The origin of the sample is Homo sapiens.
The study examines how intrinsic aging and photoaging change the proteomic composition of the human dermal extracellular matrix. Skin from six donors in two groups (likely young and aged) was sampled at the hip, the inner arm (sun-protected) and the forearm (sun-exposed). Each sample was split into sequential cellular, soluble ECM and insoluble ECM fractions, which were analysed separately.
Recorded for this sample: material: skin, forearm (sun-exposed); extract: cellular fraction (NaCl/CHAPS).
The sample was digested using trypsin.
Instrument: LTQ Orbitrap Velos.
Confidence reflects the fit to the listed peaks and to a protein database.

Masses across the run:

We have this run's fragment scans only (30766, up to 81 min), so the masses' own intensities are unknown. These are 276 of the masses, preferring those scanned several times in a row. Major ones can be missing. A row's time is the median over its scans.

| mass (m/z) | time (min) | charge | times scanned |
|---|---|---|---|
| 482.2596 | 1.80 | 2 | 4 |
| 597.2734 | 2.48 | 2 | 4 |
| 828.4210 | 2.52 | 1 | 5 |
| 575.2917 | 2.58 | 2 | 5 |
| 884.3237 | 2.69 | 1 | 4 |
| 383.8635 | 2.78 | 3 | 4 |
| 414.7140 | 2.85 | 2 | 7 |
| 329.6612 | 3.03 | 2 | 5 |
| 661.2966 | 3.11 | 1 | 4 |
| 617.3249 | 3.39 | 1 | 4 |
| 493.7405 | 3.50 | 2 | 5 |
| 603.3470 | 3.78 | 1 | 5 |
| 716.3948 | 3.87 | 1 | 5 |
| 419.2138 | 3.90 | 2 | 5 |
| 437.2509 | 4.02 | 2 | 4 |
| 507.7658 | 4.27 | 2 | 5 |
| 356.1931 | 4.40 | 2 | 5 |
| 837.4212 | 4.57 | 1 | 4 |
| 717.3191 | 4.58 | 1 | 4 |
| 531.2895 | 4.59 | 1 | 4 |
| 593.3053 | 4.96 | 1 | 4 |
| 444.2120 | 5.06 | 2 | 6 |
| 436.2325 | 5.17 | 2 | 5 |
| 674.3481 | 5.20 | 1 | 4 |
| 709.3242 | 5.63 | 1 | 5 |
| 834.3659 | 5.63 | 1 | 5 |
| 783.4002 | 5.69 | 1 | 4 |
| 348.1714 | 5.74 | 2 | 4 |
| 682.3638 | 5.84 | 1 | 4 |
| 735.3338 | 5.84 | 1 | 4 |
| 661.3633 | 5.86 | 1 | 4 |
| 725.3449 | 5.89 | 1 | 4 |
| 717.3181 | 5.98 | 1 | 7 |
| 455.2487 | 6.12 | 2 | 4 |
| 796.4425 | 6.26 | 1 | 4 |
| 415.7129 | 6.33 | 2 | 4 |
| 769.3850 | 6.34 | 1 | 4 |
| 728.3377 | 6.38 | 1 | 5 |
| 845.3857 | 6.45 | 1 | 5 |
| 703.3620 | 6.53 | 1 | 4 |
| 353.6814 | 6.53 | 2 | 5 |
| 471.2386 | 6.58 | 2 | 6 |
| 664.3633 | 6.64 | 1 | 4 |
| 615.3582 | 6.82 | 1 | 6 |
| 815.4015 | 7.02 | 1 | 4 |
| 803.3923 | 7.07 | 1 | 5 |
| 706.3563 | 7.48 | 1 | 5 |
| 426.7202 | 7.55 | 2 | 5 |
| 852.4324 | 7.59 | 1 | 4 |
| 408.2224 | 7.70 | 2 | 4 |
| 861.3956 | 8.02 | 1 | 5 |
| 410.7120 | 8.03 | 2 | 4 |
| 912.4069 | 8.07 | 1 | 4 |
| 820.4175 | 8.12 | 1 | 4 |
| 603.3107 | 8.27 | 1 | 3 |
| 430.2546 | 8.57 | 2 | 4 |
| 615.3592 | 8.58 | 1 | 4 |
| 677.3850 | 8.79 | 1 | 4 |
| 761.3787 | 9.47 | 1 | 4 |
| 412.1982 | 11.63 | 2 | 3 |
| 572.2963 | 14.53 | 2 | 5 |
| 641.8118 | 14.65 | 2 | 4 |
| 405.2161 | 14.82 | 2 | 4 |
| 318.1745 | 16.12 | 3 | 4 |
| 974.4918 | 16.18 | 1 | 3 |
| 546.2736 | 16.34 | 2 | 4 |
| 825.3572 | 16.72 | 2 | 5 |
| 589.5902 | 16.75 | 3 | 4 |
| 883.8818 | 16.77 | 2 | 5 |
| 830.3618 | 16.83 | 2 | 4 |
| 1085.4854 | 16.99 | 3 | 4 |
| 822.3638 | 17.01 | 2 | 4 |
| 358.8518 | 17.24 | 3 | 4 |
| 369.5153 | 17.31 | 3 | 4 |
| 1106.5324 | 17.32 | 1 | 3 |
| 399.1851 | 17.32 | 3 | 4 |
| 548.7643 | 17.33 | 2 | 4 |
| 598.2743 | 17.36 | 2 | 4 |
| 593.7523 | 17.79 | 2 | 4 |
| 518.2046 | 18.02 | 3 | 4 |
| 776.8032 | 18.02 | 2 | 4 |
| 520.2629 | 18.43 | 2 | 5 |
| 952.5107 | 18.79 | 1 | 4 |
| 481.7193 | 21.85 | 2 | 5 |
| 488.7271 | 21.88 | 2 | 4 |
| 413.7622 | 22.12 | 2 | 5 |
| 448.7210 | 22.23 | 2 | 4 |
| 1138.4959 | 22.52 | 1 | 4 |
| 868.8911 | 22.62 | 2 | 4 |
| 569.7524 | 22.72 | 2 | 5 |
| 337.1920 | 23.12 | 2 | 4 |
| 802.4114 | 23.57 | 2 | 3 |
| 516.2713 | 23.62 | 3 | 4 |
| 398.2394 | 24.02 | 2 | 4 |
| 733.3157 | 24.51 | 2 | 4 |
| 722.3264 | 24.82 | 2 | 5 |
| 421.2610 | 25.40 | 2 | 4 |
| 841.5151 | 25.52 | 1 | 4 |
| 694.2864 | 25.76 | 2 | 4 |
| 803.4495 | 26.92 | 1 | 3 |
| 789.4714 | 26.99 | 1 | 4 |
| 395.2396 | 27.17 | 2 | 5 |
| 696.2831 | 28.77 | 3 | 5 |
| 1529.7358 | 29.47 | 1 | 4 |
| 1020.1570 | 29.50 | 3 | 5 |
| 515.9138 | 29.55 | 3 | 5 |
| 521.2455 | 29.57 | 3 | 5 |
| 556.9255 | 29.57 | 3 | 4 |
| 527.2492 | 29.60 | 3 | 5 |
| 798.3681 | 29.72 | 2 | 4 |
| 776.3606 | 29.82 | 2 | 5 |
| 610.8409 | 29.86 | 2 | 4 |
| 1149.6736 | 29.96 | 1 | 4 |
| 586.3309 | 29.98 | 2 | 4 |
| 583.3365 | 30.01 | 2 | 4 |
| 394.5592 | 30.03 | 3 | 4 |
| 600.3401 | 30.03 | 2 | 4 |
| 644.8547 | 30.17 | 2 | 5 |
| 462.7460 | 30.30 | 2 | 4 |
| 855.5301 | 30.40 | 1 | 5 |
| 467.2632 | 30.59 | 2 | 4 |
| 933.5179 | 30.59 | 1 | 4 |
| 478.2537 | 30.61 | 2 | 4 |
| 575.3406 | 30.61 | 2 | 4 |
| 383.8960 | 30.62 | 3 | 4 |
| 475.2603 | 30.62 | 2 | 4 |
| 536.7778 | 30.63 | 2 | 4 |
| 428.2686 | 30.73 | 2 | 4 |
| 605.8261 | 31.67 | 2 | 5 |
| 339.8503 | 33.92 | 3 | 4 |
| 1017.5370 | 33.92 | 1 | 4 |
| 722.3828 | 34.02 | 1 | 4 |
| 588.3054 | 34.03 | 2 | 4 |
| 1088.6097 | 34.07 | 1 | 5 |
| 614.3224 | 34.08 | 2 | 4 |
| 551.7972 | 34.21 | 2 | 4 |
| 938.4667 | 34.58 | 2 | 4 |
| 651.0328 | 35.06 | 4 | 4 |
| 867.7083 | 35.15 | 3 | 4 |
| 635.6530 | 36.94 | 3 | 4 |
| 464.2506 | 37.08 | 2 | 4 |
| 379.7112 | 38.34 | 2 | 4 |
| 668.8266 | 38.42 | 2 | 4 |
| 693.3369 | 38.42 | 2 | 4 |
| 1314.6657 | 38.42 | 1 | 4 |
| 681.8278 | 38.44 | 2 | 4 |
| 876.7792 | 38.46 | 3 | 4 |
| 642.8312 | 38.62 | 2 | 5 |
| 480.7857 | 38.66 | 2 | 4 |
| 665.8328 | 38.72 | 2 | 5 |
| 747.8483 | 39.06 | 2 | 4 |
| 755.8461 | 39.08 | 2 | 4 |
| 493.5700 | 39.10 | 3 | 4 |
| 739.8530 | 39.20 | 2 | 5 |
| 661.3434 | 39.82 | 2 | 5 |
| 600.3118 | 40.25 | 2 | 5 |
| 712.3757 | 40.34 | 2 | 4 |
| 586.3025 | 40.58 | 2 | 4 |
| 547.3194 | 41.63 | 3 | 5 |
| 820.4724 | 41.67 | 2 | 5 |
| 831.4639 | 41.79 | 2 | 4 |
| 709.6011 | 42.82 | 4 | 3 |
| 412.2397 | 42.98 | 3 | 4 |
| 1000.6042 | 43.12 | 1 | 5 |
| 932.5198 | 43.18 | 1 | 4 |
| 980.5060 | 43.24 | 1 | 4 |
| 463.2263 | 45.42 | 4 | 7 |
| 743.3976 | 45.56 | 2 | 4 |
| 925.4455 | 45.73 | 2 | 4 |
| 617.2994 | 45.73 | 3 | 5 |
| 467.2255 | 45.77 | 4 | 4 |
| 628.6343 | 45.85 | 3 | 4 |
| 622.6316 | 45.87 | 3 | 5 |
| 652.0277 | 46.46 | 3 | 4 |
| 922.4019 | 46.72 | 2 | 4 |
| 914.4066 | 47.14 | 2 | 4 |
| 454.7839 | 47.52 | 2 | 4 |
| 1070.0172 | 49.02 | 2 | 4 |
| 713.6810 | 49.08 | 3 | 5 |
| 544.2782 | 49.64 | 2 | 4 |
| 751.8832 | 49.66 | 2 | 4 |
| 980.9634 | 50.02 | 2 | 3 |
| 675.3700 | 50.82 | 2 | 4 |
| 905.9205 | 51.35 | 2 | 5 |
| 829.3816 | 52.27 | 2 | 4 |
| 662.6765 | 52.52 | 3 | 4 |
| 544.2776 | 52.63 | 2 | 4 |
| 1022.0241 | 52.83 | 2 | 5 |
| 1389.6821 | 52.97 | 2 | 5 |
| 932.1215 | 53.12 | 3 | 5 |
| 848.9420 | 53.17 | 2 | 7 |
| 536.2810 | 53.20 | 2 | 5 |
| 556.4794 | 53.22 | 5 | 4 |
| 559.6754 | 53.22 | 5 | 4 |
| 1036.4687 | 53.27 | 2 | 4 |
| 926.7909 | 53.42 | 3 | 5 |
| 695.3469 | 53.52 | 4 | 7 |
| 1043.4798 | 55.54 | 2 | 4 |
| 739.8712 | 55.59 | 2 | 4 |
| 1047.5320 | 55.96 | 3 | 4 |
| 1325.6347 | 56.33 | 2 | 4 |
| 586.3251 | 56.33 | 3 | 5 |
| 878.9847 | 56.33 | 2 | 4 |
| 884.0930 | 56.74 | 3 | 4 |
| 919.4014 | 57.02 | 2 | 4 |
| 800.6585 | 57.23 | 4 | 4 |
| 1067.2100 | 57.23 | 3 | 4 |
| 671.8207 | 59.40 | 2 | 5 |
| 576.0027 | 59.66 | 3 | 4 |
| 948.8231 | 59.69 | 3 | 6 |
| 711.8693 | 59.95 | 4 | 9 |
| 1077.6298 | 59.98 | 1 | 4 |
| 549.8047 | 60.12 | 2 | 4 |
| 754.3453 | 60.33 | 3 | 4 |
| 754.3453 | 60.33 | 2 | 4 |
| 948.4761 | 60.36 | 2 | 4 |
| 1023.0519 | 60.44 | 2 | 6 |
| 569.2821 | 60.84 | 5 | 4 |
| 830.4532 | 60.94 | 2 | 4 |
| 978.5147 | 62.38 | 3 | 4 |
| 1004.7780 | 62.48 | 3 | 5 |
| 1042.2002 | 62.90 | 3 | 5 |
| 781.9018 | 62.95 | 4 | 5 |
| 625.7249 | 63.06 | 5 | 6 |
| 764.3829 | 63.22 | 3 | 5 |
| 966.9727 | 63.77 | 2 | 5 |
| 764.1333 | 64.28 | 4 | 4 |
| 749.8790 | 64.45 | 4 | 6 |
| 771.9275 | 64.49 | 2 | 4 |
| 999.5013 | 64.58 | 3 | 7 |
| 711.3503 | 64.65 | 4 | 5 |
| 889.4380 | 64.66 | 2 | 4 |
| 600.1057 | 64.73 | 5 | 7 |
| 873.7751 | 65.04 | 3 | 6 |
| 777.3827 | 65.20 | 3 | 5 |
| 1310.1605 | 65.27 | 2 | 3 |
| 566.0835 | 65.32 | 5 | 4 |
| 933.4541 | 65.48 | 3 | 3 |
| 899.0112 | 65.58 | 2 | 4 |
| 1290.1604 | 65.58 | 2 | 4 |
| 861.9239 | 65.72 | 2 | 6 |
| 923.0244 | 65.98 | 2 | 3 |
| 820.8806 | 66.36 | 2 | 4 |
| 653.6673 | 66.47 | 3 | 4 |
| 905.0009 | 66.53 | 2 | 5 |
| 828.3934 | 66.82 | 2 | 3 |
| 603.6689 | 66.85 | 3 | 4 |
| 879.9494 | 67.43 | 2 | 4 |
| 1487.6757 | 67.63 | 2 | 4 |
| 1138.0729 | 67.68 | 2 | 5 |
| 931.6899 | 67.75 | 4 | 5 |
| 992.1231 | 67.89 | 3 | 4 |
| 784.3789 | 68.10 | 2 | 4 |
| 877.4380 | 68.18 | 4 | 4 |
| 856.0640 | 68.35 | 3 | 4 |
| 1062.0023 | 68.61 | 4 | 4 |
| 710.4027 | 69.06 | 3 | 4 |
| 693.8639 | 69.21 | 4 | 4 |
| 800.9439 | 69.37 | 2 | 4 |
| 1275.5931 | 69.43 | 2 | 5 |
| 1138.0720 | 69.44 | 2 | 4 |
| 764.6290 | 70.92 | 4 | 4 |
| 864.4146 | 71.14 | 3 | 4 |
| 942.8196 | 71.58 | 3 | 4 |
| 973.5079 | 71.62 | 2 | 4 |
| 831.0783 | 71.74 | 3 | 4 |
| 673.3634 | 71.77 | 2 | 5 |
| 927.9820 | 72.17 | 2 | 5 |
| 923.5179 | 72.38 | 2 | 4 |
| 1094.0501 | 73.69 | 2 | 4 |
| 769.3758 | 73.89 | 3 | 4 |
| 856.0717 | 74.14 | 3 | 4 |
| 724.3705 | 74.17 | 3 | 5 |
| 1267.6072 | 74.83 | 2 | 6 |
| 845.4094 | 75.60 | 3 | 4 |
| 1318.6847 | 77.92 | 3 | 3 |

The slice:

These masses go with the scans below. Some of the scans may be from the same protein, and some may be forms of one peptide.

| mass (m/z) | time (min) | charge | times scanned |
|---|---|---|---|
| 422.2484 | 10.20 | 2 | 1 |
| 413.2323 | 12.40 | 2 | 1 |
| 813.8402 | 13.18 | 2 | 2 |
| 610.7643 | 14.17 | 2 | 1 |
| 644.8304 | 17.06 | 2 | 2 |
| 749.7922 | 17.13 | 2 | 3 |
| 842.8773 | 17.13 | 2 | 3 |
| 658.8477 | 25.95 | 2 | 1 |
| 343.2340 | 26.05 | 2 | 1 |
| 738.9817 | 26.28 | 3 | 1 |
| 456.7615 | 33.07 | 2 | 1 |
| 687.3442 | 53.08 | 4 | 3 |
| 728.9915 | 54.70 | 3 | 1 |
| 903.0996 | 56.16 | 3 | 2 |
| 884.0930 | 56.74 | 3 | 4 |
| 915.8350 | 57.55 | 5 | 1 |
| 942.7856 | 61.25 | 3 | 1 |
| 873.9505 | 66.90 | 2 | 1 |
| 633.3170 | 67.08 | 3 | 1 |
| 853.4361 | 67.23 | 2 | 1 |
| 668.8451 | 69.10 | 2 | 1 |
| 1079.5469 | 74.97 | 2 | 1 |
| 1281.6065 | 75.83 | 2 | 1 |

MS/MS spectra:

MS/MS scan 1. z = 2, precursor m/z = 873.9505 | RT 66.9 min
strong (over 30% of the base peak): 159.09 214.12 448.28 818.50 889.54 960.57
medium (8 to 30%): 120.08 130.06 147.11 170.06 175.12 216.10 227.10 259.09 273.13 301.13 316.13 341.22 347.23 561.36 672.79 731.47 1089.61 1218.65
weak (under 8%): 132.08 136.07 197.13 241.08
Peak assignments: 147.11 = y1, 347.23 = y3, 448.28 = y4, 561.36 = y5, 731.47 = y7, 818.50 = y8, 889.54 = y9, 960.57 = y10, 1089.61 = y11, 1218.65 = y12, 214.12 = b2, 241.08 = internal EE-H2O, 259.09 = internal EE, 273.13 = internal NW-CO, 301.13 = internal NW, 316.13 = internal WE, 159.09 = immonium W
Assignment: VNWEEEAASGLLTSLK (almost certain)
From: Apolipoprotein B-100 (APOB, P04114)

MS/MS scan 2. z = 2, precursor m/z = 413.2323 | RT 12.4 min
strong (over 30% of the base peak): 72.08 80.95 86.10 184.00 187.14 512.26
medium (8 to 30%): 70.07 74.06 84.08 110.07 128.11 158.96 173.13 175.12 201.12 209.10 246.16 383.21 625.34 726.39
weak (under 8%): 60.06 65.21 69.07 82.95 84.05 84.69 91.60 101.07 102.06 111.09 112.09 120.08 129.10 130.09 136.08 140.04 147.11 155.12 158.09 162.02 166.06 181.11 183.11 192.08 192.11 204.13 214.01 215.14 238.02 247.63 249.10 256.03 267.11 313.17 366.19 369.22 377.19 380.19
Peak assignments: 175.12 = y1, 246.16 = y2, 383.21 = y3, 512.26 = y4, 625.34 = y5, 313.17 = y5++, 726.39 = y6, 201.12 = b2, 158.09 = y1-NH3, 366.19 = y3-NH3, 247.63 = y4-H2O++, 183.11 = b2-H2O, 173.13 = a2, 181.11 = internal HA-CO, 187.14 = internal TI-CO, 209.10 = internal HA, 215.14 = internal TI, 249.10 = internal EH-H2O, 267.11 = internal EH, 380.19 = internal IEH, 72.08 = immonium V, 74.06 = immonium T, 84.05 = immonium E-H2O, 86.10 = immonium L/I, 102.06 = immonium E, 110.07 = immonium H, 112.09 = immonium R-NH3
Assignment: VTIEHAR (almost certain)
From: Serine/arginine-rich splicing factor 5 (SRSF5, Q13243)

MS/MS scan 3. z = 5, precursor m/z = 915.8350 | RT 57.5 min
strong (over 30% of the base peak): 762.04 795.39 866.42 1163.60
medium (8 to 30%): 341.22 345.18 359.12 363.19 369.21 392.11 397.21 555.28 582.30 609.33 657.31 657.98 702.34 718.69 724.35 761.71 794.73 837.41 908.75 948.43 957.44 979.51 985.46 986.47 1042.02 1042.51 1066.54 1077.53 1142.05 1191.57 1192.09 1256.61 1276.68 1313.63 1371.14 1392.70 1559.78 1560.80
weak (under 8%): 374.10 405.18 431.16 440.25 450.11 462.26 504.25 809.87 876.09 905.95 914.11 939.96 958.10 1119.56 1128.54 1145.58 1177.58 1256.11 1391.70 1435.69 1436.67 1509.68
Peak assignments: 363.19 = y3, 462.26 = y4, 609.33 = y5, 724.35 = y6, 795.39 = y7, 866.42 = y8, 979.51 = y9, 1066.54 = y10, 1163.60 = y11, 582.30 = y11++, 1276.68 = y12, 1391.70 = y13, 1559.78 = y15, 1177.58 = y31+++, 948.43 = b7, 985.46 = b15++, 657.31 = b15+++, 1042.02 = b16++, 1077.53 = b17++, 718.69 = b17+++, 1142.05 = b18++, 761.71 = b18+++, 1191.57 = b19++, 794.73 = b19+++, 1256.11 = b20++, 914.11 = b22+++, 345.18 = y3-H2O, 1145.58 = y11-H2O, 359.12 = internal END, 369.21 = internal PSLA, 374.10 = internal DEM[Oxidation]-H2O, 392.11 = internal DEM[Oxidation], 397.21 = internal PADL, 405.18 = internal AADF, 440.25 = internal PSLAA, 450.11 = internal EC[Carbamidomethyl]C[Carbamidomethyl], 555.28 = internal PSLAAD, 762.04 = b18+++ M+1
Assignment: LKEC[Carbamidomethyl]C[Carbamidomethyl]EKPLLEK[Carbamidomethyl]SHC[Carbamidomethyl]IAEVENDEM[Oxidation]PADLPSLAADFVESK (about even) / LKEC[Carbamidomethyl]C[Carbamidomethyl]EKPLLEKSH[Carbamidomethyl]C[Carbamidomethyl]IAEVENDEM[Oxidation]PADLPSLAADFVESK (less likely)
Localization is not certain.
From: Albumin (ALB, P02768), if the peptide is right

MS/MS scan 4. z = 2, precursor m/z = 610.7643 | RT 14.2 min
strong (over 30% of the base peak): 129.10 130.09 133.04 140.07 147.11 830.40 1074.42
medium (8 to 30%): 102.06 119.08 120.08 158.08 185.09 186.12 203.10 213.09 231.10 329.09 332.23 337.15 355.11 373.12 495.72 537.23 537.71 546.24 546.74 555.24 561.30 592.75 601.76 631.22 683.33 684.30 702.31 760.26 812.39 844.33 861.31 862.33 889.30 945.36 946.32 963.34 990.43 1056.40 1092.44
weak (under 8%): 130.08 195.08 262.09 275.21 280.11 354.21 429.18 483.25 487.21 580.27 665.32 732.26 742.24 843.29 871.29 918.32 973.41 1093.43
Peak assignments: 147.11 = y1, 275.21 = y2, 332.23 = y3, 683.33 = y6, 830.40 = y7, 990.43 = y8, 495.72 = y8++, 546.24 = y9++, 231.10 = b2, 760.26 = b6, 889.30 = b7, 946.32 = b8, 1074.42 = b9, 537.71 = b9++, 129.10 = y1-H2O, 130.09 = y1-NH3, 665.32 = y6-H2O, 812.39 = y7-H2O, 973.41 = y8-NH3, 213.09 = b2-H2O, 373.12 = b3-H2O, 742.24 = b6-H2O, 871.29 = b7-H2O, 1056.40 = b9-H2O, 102.06 = a1, 203.10 = a2, 732.26 = a6, 861.31 = a7, 918.32 = a8, 601.76 = parent-H2O++, 186.12 = internal GK, 262.09 = internal TC[Carbamidomethyl], 120.08 = immonium F, 133.04 = immonium C(cam)
Assignment: ETC[Carbamidomethyl]FAEEGKK + a sodium ion in place of a proton (+21.982 Da) (site open) (highly likely)
From: Albumin (ALB, P02768)

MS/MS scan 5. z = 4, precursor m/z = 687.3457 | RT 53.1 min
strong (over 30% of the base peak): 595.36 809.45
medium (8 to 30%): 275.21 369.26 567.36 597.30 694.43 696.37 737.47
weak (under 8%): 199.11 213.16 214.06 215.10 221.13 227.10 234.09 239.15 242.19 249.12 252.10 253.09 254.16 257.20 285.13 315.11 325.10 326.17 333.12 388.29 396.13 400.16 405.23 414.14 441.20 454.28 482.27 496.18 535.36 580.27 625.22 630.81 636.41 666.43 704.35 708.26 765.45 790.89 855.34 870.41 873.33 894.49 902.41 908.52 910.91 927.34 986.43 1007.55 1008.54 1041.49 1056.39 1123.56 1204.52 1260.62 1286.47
Peak assignments: 696.37 = y6, 809.45 = y7, 405.23 = y7++, 908.52 = y8, 902.41 = b8
Assignment: NSIAMQEQM[Oxidation]LAC[Carbamidomethyl]KGFLVIGYSLEK (about even) / NSIAM[Oxidation]QEQMLAC[Carbamidomethyl]KGFLVIGYSLEK (less likely)
Localization is not certain.
From: Lipopolysaccharide-responsive and beige-like anchor protein (LRBA, P50851), if the peptide is right

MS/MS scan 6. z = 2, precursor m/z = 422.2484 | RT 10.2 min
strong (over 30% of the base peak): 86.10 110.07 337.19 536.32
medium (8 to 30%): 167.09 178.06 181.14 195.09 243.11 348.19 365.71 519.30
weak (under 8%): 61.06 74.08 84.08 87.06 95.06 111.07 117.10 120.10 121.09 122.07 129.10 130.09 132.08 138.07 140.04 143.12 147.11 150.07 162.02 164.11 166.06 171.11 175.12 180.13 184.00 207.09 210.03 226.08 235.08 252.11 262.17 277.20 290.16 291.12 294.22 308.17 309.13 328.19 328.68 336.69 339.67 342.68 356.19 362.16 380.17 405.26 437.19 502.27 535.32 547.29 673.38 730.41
Peak assignments: 181.14 = y1, 294.22 = y2, 536.32 = y4, 308.17 = b3, 164.11 = y1-NH3, 277.20 = y2-NH3, 405.26 = y3-NH3, 519.30 = y4-NH3, 290.16 = b3-H2O, 143.12 = internal VA-CO, 171.11 = internal VA, 243.11 = internal NQ, 356.19 = internal NQL, 86.10 = immonium L/I, 87.06 = immonium N, 110.07 = immonium H
Assignment: HVANQLR[Label:13C(6)] (more likely than not)
From: Guanylate cyclase soluble subunit beta-2 (GUCY1B2, O75343), if the peptide is right

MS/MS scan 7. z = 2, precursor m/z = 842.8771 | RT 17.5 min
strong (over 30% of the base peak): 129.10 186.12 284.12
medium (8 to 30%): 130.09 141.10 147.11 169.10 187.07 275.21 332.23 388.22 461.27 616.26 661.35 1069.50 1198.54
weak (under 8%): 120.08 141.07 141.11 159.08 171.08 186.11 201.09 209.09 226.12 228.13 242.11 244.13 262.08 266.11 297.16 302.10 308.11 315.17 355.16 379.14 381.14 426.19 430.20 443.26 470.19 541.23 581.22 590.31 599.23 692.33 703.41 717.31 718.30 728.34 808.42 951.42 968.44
Compared with scan 4, the neutral mass is about 464.23 Da heavier. Shared peaks include that scan's y1, y2 and y3.
Peak assignments: 147.11 = y1, 275.21 = y2, 332.23 = y3, 461.27 = y4, 590.31 = y5, 661.35 = y6, 808.42 = y7, 968.44 = y8, 1069.50 = y9, 1198.54 = y10, 692.33 = y11++, 187.07 = b2, 302.10 = b3, 616.26 = b5, 717.31 = b6, 129.10 = y1-H2O, 130.09 = y1-NH3, 443.26 = y4-H2O, 951.42 = y8-NH3, 470.19 = b4-NH3, 599.23 = b5-NH3, 159.08 = a2, 186.12 = internal GK, 201.09 = internal AE, 262.08 = internal TC[Carbamidomethyl], 297.16 = internal K[Carbamidomethyl]E-H2O, 308.11 = internal C[Carbamidomethyl]F, 315.17 = internal K[Carbamidomethyl]E, 379.14 = internal C[Carbamidomethyl]FA, 430.20 = internal DK[Carbamidomethyl]E, 120.08 = immonium F
Assignment: ADDK[Carbamidomethyl]ETC[Carbamidomethyl]FAEEGKK (more likely than not)
From: Albumin (ALB, P02768), if the peptide is right

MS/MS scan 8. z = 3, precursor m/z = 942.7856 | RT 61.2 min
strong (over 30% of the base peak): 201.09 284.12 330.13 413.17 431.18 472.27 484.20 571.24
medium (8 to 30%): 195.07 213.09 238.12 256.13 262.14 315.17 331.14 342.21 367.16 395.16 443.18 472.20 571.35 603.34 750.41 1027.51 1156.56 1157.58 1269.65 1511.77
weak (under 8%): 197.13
Peak assignments: 262.14 = y2, 603.34 = y5, 750.41 = y6, 1027.51 = y8, 1156.56 = y9, 1269.65 = y10, 1511.77 = y12, 201.09 = b2, 330.13 = b3, 431.18 = b4, 472.27 = y4-NH3, 413.17 = b4-H2O, 484.20 = b5-H2O, 571.24 = b6-H2O, 238.12 = internal GPT-H2O, 256.13 = internal GPT, 342.21 = internal NKV, 472.20 = internal EDQV
Assignment: [Acetyl]-SAETASGPTEDQVEILEYNFNKVDK (highly likely)
From: Homeodomain-only protein (HOPX, Q9BPY8)

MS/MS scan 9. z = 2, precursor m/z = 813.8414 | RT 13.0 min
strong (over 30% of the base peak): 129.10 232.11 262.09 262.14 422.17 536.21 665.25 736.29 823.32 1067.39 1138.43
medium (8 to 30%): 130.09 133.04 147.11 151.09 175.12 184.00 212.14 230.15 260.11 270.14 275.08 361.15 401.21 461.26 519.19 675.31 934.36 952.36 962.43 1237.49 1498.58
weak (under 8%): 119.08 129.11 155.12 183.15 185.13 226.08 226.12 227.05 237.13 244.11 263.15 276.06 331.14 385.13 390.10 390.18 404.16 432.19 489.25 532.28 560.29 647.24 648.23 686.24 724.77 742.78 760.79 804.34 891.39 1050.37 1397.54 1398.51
Peak assignments: 147.11 = y1, 262.14 = y2, 422.17 = y3, 536.21 = y4, 665.25 = y5, 736.29 = y6, 823.32 = y7, 952.36 = y8, 1067.39 = y9, 1138.43 = y10, 1237.49 = y11, 1397.54 = y12, 1498.58 = y13, 230.15 = b2, 390.18 = b3, 489.25 = b4, 560.29 = b5, 675.31 = b6, 891.39 = b8, 962.43 = b9, 129.10 = y1-H2O, 130.09 = y1-NH3, 404.16 = y3-H2O, 519.19 = y4-NH3, 647.24 = y5-H2O, 648.23 = y5-NH3, 934.36 = y8-H2O, 1050.37 = y9-NH3, 212.14 = b2-H2O, 461.26 = a4, 232.11 = internal C[Carbamidomethyl]V-CO, 260.11 = internal C[Carbamidomethyl]V, 262.09 = internal TC[Carbamidomethyl], 275.08 = internal NC[Carbamidomethyl], 276.06 = internal C[Carbamidomethyl]D, 331.14 = internal C[Carbamidomethyl]VA, 361.15 = internal TC[Carbamidomethyl]V, 390.10 = internal NC[Carbamidomethyl]D, 432.19 = internal TC[Carbamidomethyl]VA, 133.04 = immonium C(cam)
Assignment: KTC[Carbamidomethyl]VADESAENC[Carbamidomethyl]DK (almost certain)
From: Albumin (ALB, P02768)

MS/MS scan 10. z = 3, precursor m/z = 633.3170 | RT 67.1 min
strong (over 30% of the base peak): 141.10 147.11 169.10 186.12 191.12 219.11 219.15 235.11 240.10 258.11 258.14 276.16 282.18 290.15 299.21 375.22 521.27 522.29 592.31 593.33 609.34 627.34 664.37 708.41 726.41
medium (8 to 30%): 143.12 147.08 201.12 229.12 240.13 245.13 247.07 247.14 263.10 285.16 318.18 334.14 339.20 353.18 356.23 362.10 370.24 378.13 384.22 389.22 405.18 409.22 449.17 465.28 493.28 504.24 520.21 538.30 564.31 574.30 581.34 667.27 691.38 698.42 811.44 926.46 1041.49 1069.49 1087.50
Peak assignments: 147.11 = y1, 276.16 = y2, 375.22 = y3, 522.29 = y4, 593.33 = y5, 664.37 = y6, 811.44 = y7, 926.46 = y8, 1041.49 = y9, 258.11 = b2, 627.34 = b5, 726.41 = b6, 1087.50 = b9, 258.14 = y2-H2O, 240.10 = b2-H2O, 353.18 = b3-H2O, 538.30 = b4-H2O, 609.34 = b5-H2O, 708.41 = b6-H2O, 1069.49 = b9-H2O, 698.42 = a6, 191.12 = internal FA-CO, 201.12 = internal VE-CO, 219.11 = internal FA, 219.15 = internal FV-CO, 229.12 = internal VE, 235.11 = internal DF-CO, 247.07 = internal MD, 247.14 = internal FV, 263.10 = internal DF, 290.15 = internal FAA, 299.21 = internal LK[Carbamidomethyl], 318.18 = internal AFV, 334.14 = internal DFA, 356.23 = internal K[Carbamidomethyl]AV, 362.10 = internal MDD, 370.24 = internal LK[Carbamidomethyl]A, 378.13 = internal DDF, 389.22 = internal AAFV, 405.18 = internal DFAA, 449.17 = internal DDFA
Assignment: EQLK[Carbamidomethyl]AVMDDFAAFVEK (more likely than not)
From: Albumin (ALB, P02768), if the peptide is right

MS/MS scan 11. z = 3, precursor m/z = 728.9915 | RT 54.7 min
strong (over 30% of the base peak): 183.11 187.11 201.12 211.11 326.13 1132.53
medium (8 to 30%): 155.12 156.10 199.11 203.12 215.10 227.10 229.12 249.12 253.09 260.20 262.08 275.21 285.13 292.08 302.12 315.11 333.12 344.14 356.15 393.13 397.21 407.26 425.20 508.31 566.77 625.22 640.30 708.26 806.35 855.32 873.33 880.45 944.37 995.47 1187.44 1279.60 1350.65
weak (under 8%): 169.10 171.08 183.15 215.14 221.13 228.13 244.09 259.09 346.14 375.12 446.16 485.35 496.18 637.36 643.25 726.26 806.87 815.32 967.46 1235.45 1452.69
Peak assignments: 260.20 = y2, 407.26 = y3, 508.31 = y4, 637.36 = y5, 880.45 = y7, 995.47 = y8, 1132.53 = y9, 566.77 = y9++, 1279.60 = y10, 640.30 = y10++, 1350.65 = y11, 806.35 = y13++, 229.12 = b2, 344.14 = b3, 211.11 = b2-H2O, 326.13 = b3-H2O, 425.20 = b4-H2O, 201.12 = a2, 187.11 = internal VD-CO, 215.10 = internal VD, 221.13 = internal TF-CO, 244.09 = internal NE, 249.12 = internal TF, 253.09 = internal HD, 259.09 = internal EE, 262.08 = internal C[Carbamidomethyl]T, 285.13 = internal FH, 292.08 = internal MC[Carbamidomethyl], 315.11 = internal C[Carbamidomethyl]TA-H2O, 333.12 = internal C[Carbamidomethyl]TA, 346.14 = internal DVM, 375.12 = internal MC[Carbamidomethyl]T-H2O, 393.13 = internal MC[Carbamidomethyl]T, 496.18 = internal HDNE
Assignment: EVDVMC[Carbamidomethyl]TAFHDNEETFLK (almost certain)
From: Albumin (ALB, P02768)

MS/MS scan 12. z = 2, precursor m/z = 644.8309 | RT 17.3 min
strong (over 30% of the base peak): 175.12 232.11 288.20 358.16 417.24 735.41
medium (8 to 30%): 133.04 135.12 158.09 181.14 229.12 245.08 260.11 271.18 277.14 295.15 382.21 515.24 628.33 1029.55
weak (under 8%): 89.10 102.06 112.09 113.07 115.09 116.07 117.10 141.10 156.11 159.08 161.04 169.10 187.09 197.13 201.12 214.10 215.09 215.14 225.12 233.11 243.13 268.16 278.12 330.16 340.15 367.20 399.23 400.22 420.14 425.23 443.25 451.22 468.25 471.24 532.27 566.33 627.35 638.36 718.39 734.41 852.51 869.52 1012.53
Peak assignments: 181.14 = y1, 367.20 = y3, 468.25 = y4, 638.36 = y6, 735.41 = y7, 869.52 = y8, 1029.55 = y9, 260.11 = b2, 420.14 = b3, 451.22 = y4-NH3, 1012.53 = y9-NH3, 133.04 = a1, 232.11 = a2, 102.06 = immonium E
Assignment: C[Carbamidomethyl]VC[Carbamidomethyl]K[Label:13C(6)]PAVTGER[Label:13C(6)] (almost certain)
From: Laminin subunit gamma-2 (LAMC2, Q13753)

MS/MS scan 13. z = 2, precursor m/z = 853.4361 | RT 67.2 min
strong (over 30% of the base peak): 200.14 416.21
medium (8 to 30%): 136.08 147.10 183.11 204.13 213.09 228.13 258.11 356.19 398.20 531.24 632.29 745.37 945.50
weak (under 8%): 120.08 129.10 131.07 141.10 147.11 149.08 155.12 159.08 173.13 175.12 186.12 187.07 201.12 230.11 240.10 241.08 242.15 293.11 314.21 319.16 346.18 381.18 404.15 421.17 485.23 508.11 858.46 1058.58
Peak assignments: 147.11 = y1, 204.13 = y2, 319.16 = y3, 416.21 = y4, 531.24 = y5, 632.29 = y6, 745.37 = y7, 858.46 = y8, 945.50 = y9, 1058.58 = y10, 228.13 = b2, 356.19 = b3, 485.23 = b4, 129.10 = y1-H2O, 186.12 = y2-H2O, 398.20 = y4-H2O, 200.14 = a2, 173.13 = internal LS-CO, 183.11 = internal LS-H2O, 201.12 = internal LS, 213.09 = internal DP, 230.11 = internal QE-CO, 240.10 = internal QE-H2O, 242.15 = internal IQ, 258.11 = internal QE, 293.11 = internal EY, 314.21 = internal LSI, 421.17 = internal QEY, 136.08 = immonium Y
Assignment: NIQEYLSILTDPDGK (almost certain)
From: Apolipoprotein B-100 (APOB, P04114)

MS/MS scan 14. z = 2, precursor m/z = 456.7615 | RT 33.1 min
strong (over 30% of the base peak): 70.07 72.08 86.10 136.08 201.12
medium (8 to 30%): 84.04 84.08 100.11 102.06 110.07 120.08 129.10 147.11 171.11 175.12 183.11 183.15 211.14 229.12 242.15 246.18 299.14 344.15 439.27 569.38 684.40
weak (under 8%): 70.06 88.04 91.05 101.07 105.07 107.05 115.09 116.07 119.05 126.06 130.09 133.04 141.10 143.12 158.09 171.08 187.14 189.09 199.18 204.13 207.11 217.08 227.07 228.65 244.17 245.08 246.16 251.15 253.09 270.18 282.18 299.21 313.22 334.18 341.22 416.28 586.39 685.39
Peak assignments: 175.12 = y1, 246.16 = y2, 228.65 = y4++, 569.38 = y5, 684.40 = y6, 229.12 = b2, 344.15 = b3, 158.09 = y1-NH3, 439.27 = y4-NH3, 201.12 = a2, 183.15 = internal IP-CO, 211.14 = internal IP, 217.08 = internal ED-CO, 227.07 = internal ED-H2O, 245.08 = internal ED, 282.18 = internal PLA, 70.07 = immonium P, 72.08 = immonium V, 84.04 = immonium E-H2O, 86.10 = immonium L/I, 88.04 = immonium D, 102.06 = immonium E
Assignment: VEDIPLAR (almost certain)
From: Apolipoprotein B-100 (APOB, P04114)

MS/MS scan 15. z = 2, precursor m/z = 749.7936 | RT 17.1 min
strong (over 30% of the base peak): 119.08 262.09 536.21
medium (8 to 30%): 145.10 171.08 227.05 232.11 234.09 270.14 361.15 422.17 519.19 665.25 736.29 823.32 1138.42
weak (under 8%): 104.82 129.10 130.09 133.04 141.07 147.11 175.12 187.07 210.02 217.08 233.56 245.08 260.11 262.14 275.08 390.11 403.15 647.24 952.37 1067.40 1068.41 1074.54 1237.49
Relative to scan 9, this peptide measures about 128.10 Da lighter. Shared peaks include that scan's y4, y5, y6, y7, y8, y9, y10 and y11. Moved by the same mass: scan 9's b3 to 262.09 (b2 here), b4 to 361.15 (b3 here).
Peak assignments: 147.11 = y1, 262.14 = y2, 422.17 = y3, 536.21 = y4, 665.25 = y5, 736.29 = y6, 823.32 = y7, 952.37 = y8, 1067.40 = y9, 1138.42 = y10, 1237.49 = y11, 262.09 = b2, 361.15 = b3, 129.10 = y1-H2O, 130.09 = y1-NH3, 519.19 = y4-NH3, 647.24 = y5-H2O, 234.09 = a2, 187.07 = internal AD, 217.08 = internal ES, 232.11 = internal C[Carbamidomethyl]V-CO, 245.08 = internal DE, 260.11 = internal C[Carbamidomethyl]V, 275.08 = internal NC[Carbamidomethyl], 390.11 = internal NC[Carbamidomethyl]D, 403.15 = internal ADES, 133.04 = immonium C(cam), 1068.41 = y9 M+1
Assignment: TC[Carbamidomethyl]VADESAENC[Carbamidomethyl]DK (almost certain)
From: Albumin (ALB, P02768)

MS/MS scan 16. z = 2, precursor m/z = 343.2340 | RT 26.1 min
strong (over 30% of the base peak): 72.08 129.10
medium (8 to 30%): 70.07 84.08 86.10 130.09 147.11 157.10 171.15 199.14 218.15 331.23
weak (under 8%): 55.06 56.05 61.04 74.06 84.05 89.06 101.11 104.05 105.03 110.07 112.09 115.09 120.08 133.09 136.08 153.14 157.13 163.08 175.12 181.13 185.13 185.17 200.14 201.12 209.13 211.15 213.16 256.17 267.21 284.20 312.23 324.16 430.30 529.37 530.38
Peak assignments: 147.11 = y1, 218.15 = y2, 331.23 = y3, 430.30 = y4, 529.37 = y5, 157.10 = b2, 256.17 = b3, 130.09 = y1-NH3, 200.14 = y2-H2O, 201.12 = y2-NH3, 129.10 = a2, 157.13 = internal LA-CO, 171.15 = internal VV-CO, 185.13 = internal LA, 185.17 = internal VL-CO, 199.14 = internal VV, 213.16 = internal VL, 284.20 = internal VLA, 312.23 = internal VVL, 72.08 = immonium V, 84.08 = immonium K-NH3, 86.10 = immonium L/I, 101.11 = immonium K
Assignment: GVVVLAK (almost certain)
From: Aldo-keto reductase family 1 member C1 (AKR1C1, Q04828) (or a close relative)

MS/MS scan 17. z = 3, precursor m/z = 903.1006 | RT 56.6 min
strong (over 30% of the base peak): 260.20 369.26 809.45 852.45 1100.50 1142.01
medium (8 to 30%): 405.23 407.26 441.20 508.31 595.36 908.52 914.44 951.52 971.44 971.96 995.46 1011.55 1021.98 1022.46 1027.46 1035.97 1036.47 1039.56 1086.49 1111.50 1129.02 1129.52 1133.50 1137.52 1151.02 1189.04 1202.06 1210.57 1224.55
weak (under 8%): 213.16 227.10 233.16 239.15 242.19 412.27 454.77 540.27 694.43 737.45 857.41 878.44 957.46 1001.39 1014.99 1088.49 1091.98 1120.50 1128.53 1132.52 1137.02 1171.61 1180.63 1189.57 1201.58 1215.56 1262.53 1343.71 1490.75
Compared with scan 11, the neutral mass is about 522.33 Da heavier. The peaks in common include that scan's y2, y3, y4 and y8.
Peak assignments: 260.20 = y2, 407.26 = y3, 508.31 = y4, 995.46 = y8, 213.16 = b2, 369.26 = b3, 595.36 = b5, 694.43 = b6, 809.45 = b7, 405.23 = b7++, 908.52 = b8, 454.77 = b8++, 1039.56 = b9, 914.44 = b15++, 971.44 = b16++, 1035.97 = b17++, 1100.50 = b18++, 1151.02 = b19++, 1224.55 = b20++, 242.19 = y2-H2O, 1027.46 = b17-NH3++, 1091.98 = b18-NH3++, 1142.01 = b19-H2O++, 1215.56 = b20-H2O++, 227.10 = internal PE, 441.20 = internal PEVD, 540.27 = internal PEVDV, 1036.47 = b17++ M+1
Assignment: LVRPEVDVMC[Carbamidomethyl]TAFH[Carbamidomethyl]DNEETFLK (more likely than not)
From: Albumin (ALB, P02768), if the peptide is right

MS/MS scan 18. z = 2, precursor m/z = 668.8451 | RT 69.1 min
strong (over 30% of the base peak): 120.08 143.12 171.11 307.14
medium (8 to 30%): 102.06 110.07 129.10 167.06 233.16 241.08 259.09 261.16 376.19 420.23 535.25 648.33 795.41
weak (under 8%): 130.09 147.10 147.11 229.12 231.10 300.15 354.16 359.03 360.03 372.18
Peak assignments: 147.11 = y1, 307.14 = y2, 420.23 = y3, 535.25 = y4, 648.33 = y5, 795.41 = y6, 171.11 = b2, 300.15 = b3, 129.10 = y1-H2O, 130.09 = y1-NH3, 143.12 = a2, 229.12 = internal LD, 231.10 = internal EE-CO, 233.16 = internal LF-CO, 241.08 = internal EE-H2O, 259.09 = internal EE, 261.16 = internal LF, 354.16 = internal IEE-H2O, 372.18 = internal IEE, 376.19 = internal FLD, 102.06 = immonium E, 120.08 = immonium F
Assignment: GIEELFLDLC[Carbamidomethyl]K (almost certain)
From: Ras-related protein Rab-21 (RAB21, Q9UL25)

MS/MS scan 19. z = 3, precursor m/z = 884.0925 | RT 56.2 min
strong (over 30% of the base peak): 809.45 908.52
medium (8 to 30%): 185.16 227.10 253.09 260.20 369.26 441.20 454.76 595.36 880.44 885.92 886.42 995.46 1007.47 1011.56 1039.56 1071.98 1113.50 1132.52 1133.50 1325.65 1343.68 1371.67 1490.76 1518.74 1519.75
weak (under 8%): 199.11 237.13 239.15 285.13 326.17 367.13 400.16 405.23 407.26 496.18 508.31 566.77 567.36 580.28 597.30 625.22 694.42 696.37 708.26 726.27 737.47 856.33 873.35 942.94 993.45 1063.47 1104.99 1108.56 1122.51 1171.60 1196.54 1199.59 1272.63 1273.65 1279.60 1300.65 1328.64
Relative to scan 11, this peptide measures about 465.30 Da heavier. The peaks in common include scan 11's y2, y3, y4, y7, y8, y9, y9++ and y10. Moved by the same mass: that scan's b2 to 694.42 (b6 here), b3 to 809.45 (b7 here).
Peak assignments: 260.20 = y2, 407.26 = y3, 508.31 = y4, 880.44 = y7, 995.46 = y8, 1132.52 = y9, 566.77 = y9++, 1279.60 = y10, 369.26 = b3, 595.36 = b5, 694.42 = b6, 809.45 = b7, 405.23 = b7++, 908.52 = b8, 454.76 = b8++, 1039.56 = b9, 1199.59 = b10, 1300.65 = b11, 1371.67 = b12, 1518.74 = b13, 885.92 = b15++, 942.94 = b16++, 1007.47 = b17++, 1071.98 = b18++, 1122.51 = b19++, 1063.47 = b18-NH3++, 1113.50 = b19-H2O++, 185.16 = a2, 1171.60 = a10, 1272.63 = a11, 1343.68 = a12, 1490.76 = a13, 199.11 = internal PE-CO, 227.10 = internal PE, 253.09 = internal HD, 285.13 = internal FH, 326.17 = internal PEV, 367.13 = internal HDN, 400.16 = internal FHD, 441.20 = internal PEVD, 496.18 = internal HDNE, 886.42 = b15++ M+1, 1519.75 = b13 M+1
Assignment: LVRPEVDVMC[Carbamidomethyl]TAFHDNEETFLK (almost certain)
From: Albumin (ALB, P02768)

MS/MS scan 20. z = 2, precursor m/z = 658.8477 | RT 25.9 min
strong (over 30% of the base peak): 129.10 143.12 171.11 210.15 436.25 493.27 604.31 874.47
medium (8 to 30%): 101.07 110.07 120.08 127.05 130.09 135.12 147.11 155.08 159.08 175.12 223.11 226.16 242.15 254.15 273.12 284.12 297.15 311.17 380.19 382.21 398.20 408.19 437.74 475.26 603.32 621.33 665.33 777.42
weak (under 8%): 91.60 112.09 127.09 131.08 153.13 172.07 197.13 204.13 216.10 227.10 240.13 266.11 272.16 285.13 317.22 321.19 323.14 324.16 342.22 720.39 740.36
Peak assignments: 153.13 = y1, 210.15 = y2, 436.25 = y4, 493.27 = y5, 621.33 = y6, 720.39 = y7, 777.42 = y8, 874.47 = y9, 437.74 = y9++, 171.11 = b2, 272.16 = b3, 135.12 = y1-H2O, 321.19 = y3-H2O, 475.26 = y5-H2O, 603.32 = y6-H2O, 254.15 = b3-H2O, 311.17 = b4-H2O, 143.12 = a2, 127.09 = internal PG-CO, 131.08 = internal TG-CO, 155.08 = internal PG, 159.08 = internal TG, 172.07 = internal GN, 227.10 = internal PE, 266.11 = internal GPE-H2O, 273.12 = internal TGN, 284.12 = internal GPE, 382.21 = internal PGVQ, 101.07 = immonium Q
Assignment: GLTGNPGVQGPEGK[Label:13C(6)] (almost certain)
From: Collagen alpha-2(V) chain (COL5A2, P05997)

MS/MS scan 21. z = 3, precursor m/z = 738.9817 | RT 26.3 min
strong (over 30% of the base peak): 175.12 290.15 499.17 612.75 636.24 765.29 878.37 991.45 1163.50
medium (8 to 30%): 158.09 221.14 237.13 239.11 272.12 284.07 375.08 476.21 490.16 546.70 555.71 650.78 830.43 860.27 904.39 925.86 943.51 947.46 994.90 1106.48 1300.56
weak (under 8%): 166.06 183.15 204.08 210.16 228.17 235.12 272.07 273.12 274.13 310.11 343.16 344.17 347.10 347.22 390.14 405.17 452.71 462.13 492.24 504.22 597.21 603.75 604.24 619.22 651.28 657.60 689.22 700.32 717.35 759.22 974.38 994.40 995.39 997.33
Peak assignments: 175.12 = y1, 290.15 = y2, 405.17 = y3, 476.21 = y4, 636.24 = y5, 765.29 = y6, 878.37 = y7, 991.45 = y8, 1106.48 = y9, 1163.50 = y10, 1300.56 = y11, 650.78 = y11++, 925.86 = y15++, 994.40 = y16++, 228.17 = b2, 612.75 = b10++, 158.09 = y1-NH3, 273.12 = y2-NH3, 619.22 = y5-NH3, 310.11 = y5-NH3++, 210.16 = b2-H2O, 347.22 = b3-H2O, 604.24 = b10-NH3++, 237.13 = internal VH, 239.11 = internal HT, 347.10 = internal C[Carbamidomethyl]AD, 462.13 = internal C[Carbamidomethyl]ADD, 994.90 = y16++ M+1
Assignment: KVHTEC[Carbamidomethyl]C[Carbamidomethyl]HGDLLEC[Carbamidomethyl]ADDR (almost certain)
From: Albumin (ALB, P02768)

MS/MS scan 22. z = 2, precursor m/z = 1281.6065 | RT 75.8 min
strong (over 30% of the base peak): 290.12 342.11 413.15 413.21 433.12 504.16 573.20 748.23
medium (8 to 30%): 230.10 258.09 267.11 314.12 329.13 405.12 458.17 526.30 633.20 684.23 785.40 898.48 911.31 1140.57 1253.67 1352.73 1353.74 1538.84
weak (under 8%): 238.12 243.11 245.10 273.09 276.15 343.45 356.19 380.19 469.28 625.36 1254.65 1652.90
Peak assignments: 276.15 = y2, 413.21 = y3, 526.30 = y4, 625.36 = y5, 785.40 = y6, 898.48 = y7, 1140.57 = y9, 1253.67 = y10, 1352.73 = y11, 1538.84 = y13, 273.09 = b2, 433.12 = b3, 504.16 = b4, 633.20 = b5, 748.23 = b6, 911.31 = b7, 684.23 = b6-CH4SO, 245.10 = a2, 405.12 = a3, 230.10 = internal PC[Carbamidomethyl]-CO, 243.11 = internal NQ, 258.09 = internal PC[Carbamidomethyl], 267.11 = internal HE, 329.13 = internal PC[Carbamidomethyl]A, 356.19 = internal LNQ, 380.19 = internal LHE, 458.17 = internal PC[Carbamidomethyl]AE, 469.28 = internal LNQL, 573.20 = internal PC[Carbamidomethyl]AED, 1353.74 = y11 M+1
Assignment: [Formyl]-M[Oxidation]PC[Carbamidomethyl]AEDYLSVVLNQLC[Carbamidomethyl]VLHEK (about even) / [Formyl]-MP[Oxidation]C[Carbamidomethyl]AEDYLSVVLNQLC[Carbamidomethyl]VLHEK (less likely)
Localization is not certain.
From: Albumin (ALB, P02768)

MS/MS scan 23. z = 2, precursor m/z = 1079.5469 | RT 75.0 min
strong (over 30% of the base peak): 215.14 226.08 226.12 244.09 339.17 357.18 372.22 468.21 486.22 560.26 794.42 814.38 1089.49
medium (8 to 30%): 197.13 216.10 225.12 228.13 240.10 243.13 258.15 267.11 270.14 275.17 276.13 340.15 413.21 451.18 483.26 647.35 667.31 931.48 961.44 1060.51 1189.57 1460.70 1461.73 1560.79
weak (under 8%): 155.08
Peak assignments: 275.17 = y2, 372.22 = y3, 647.35 = y5, 794.42 = y6, 931.48 = y7, 1060.51 = y8, 1189.57 = y9, 1460.70 = y12, 243.13 = b2, 357.18 = b3, 486.22 = b4, 258.15 = y2-NH3, 483.26 = y4-NH3, 225.12 = b2-H2O, 339.17 = b3-H2O, 340.15 = b3-NH3, 468.21 = b4-H2O, 215.14 = a2, 216.10 = internal NE-CO, 226.08 = internal NE-H2O, 226.12 = internal QP, 228.13 = internal LN, 244.09 = internal NE, 267.11 = internal EH, 560.26 = internal HFFQ
Assignment: ELNELVSAIEEHFFQPQK (almost certain)
From: Phosphopentomutase (PGM2, Q96G03)

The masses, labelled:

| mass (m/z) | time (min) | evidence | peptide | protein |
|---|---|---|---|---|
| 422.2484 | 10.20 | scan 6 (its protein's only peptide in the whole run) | HVANQLR[Label:13C(6)] (uncertain) | GUCY1B2, if the peptide is right (rests on one peptide) |
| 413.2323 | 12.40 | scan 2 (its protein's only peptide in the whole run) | VTIEHAR | SRSF5 (rests on one peptide) |
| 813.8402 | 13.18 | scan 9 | KTC[Carbamidomethyl]VADESAENC[Carbamidomethyl]DK | ALB |
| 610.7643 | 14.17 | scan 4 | ETC[Carbamidomethyl]FAEEGKK + a sodium ion in place of a proton (+21.982 Da) (site open) | ALB |
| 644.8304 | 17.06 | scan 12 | C[Carbamidomethyl]VC[Carbamidomethyl]K[Label:13C(6)]PAVTGER[Label:13C(6)] | LAMC2 |
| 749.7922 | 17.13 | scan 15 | TC[Carbamidomethyl]VADESAENC[Carbamidomethyl]DK | ALB |
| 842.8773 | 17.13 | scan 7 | ADDK[Carbamidomethyl]ETC[Carbamidomethyl]FAEEGKK (uncertain) | ALB, if the peptide is right |
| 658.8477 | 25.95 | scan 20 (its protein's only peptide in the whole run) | GLTGNPGVQGPEGK[Label:13C(6)] | COL5A2 (rests on one peptide) |
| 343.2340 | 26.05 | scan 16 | GVVVLAK | AKR1C1 (or a close relative) |
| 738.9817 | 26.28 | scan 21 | KVHTEC[Carbamidomethyl]C[Carbamidomethyl]HGDLLEC[Carbamidomethyl]ADDR | ALB |
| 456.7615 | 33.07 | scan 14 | VEDIPLAR | APOB |
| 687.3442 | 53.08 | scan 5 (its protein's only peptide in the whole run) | NSIAMQEQM[Oxidation]LAC[Carbamidomethyl]KGFLVIGYSLEK (only a guess) | LRBA, if the peptide is right (rests on one peptide) |
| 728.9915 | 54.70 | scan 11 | EVDVMC[Carbamidomethyl]TAFHDNEETFLK | ALB |
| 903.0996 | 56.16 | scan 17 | LVRPEVDVMC[Carbamidomethyl]TAFH[Carbamidomethyl]DNEETFLK (uncertain) | ALB, if the peptide is right |
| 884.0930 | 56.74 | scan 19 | LVRPEVDVMC[Carbamidomethyl]TAFHDNEETFLK | ALB |
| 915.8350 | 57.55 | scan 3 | LKEC[Carbamidomethyl]C[Carbamidomethyl]EKPLLEK[Carbamidomethyl]SHC[Carbamidomethyl]IAEVENDEM[Oxidation]PADLPSLAADFVESK (uncertain) | ALB, if the peptide is right |
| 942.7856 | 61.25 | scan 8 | [Acetyl]-SAETASGPTEDQVEILEYNFNKVDK | HOPX |
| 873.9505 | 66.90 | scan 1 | VNWEEEAASGLLTSLK | APOB |
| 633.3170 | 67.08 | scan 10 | EQLK[Carbamidomethyl]AVMDDFAAFVEK (uncertain) | ALB, if the peptide is right |
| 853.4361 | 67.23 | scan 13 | NIQEYLSILTDPDGK | APOB |
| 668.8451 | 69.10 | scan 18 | GIEELFLDLC[Carbamidomethyl]K | RAB21 |
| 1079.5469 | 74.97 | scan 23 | ELNELVSAIEEHFFQPQK | PGM2 |
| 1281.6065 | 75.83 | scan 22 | [Formyl]-M[Oxidation]PC[Carbamidomethyl]AEDYLSVVLNQLC[Carbamidomethyl]VLHEK (site uncertain) | ALB |

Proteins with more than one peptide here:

- Scans 1, 13 and 14: 3 peptides of Apolipoprotein B-100 (APOB, P04114). These scans cover residues 2698-2705, 4056-4071 and 4447-4461 of its 4563 residues.
- Scans 4, 9, 11, 15, 19, 21 and 22: 7 peptides of Albumin (ALB, P02768). These scans cover residues 75-88, 139-160, 264-281, 470-490 and 589-598 of its 609 residues. Scans 3, 7, 10 and 17 may belong here too.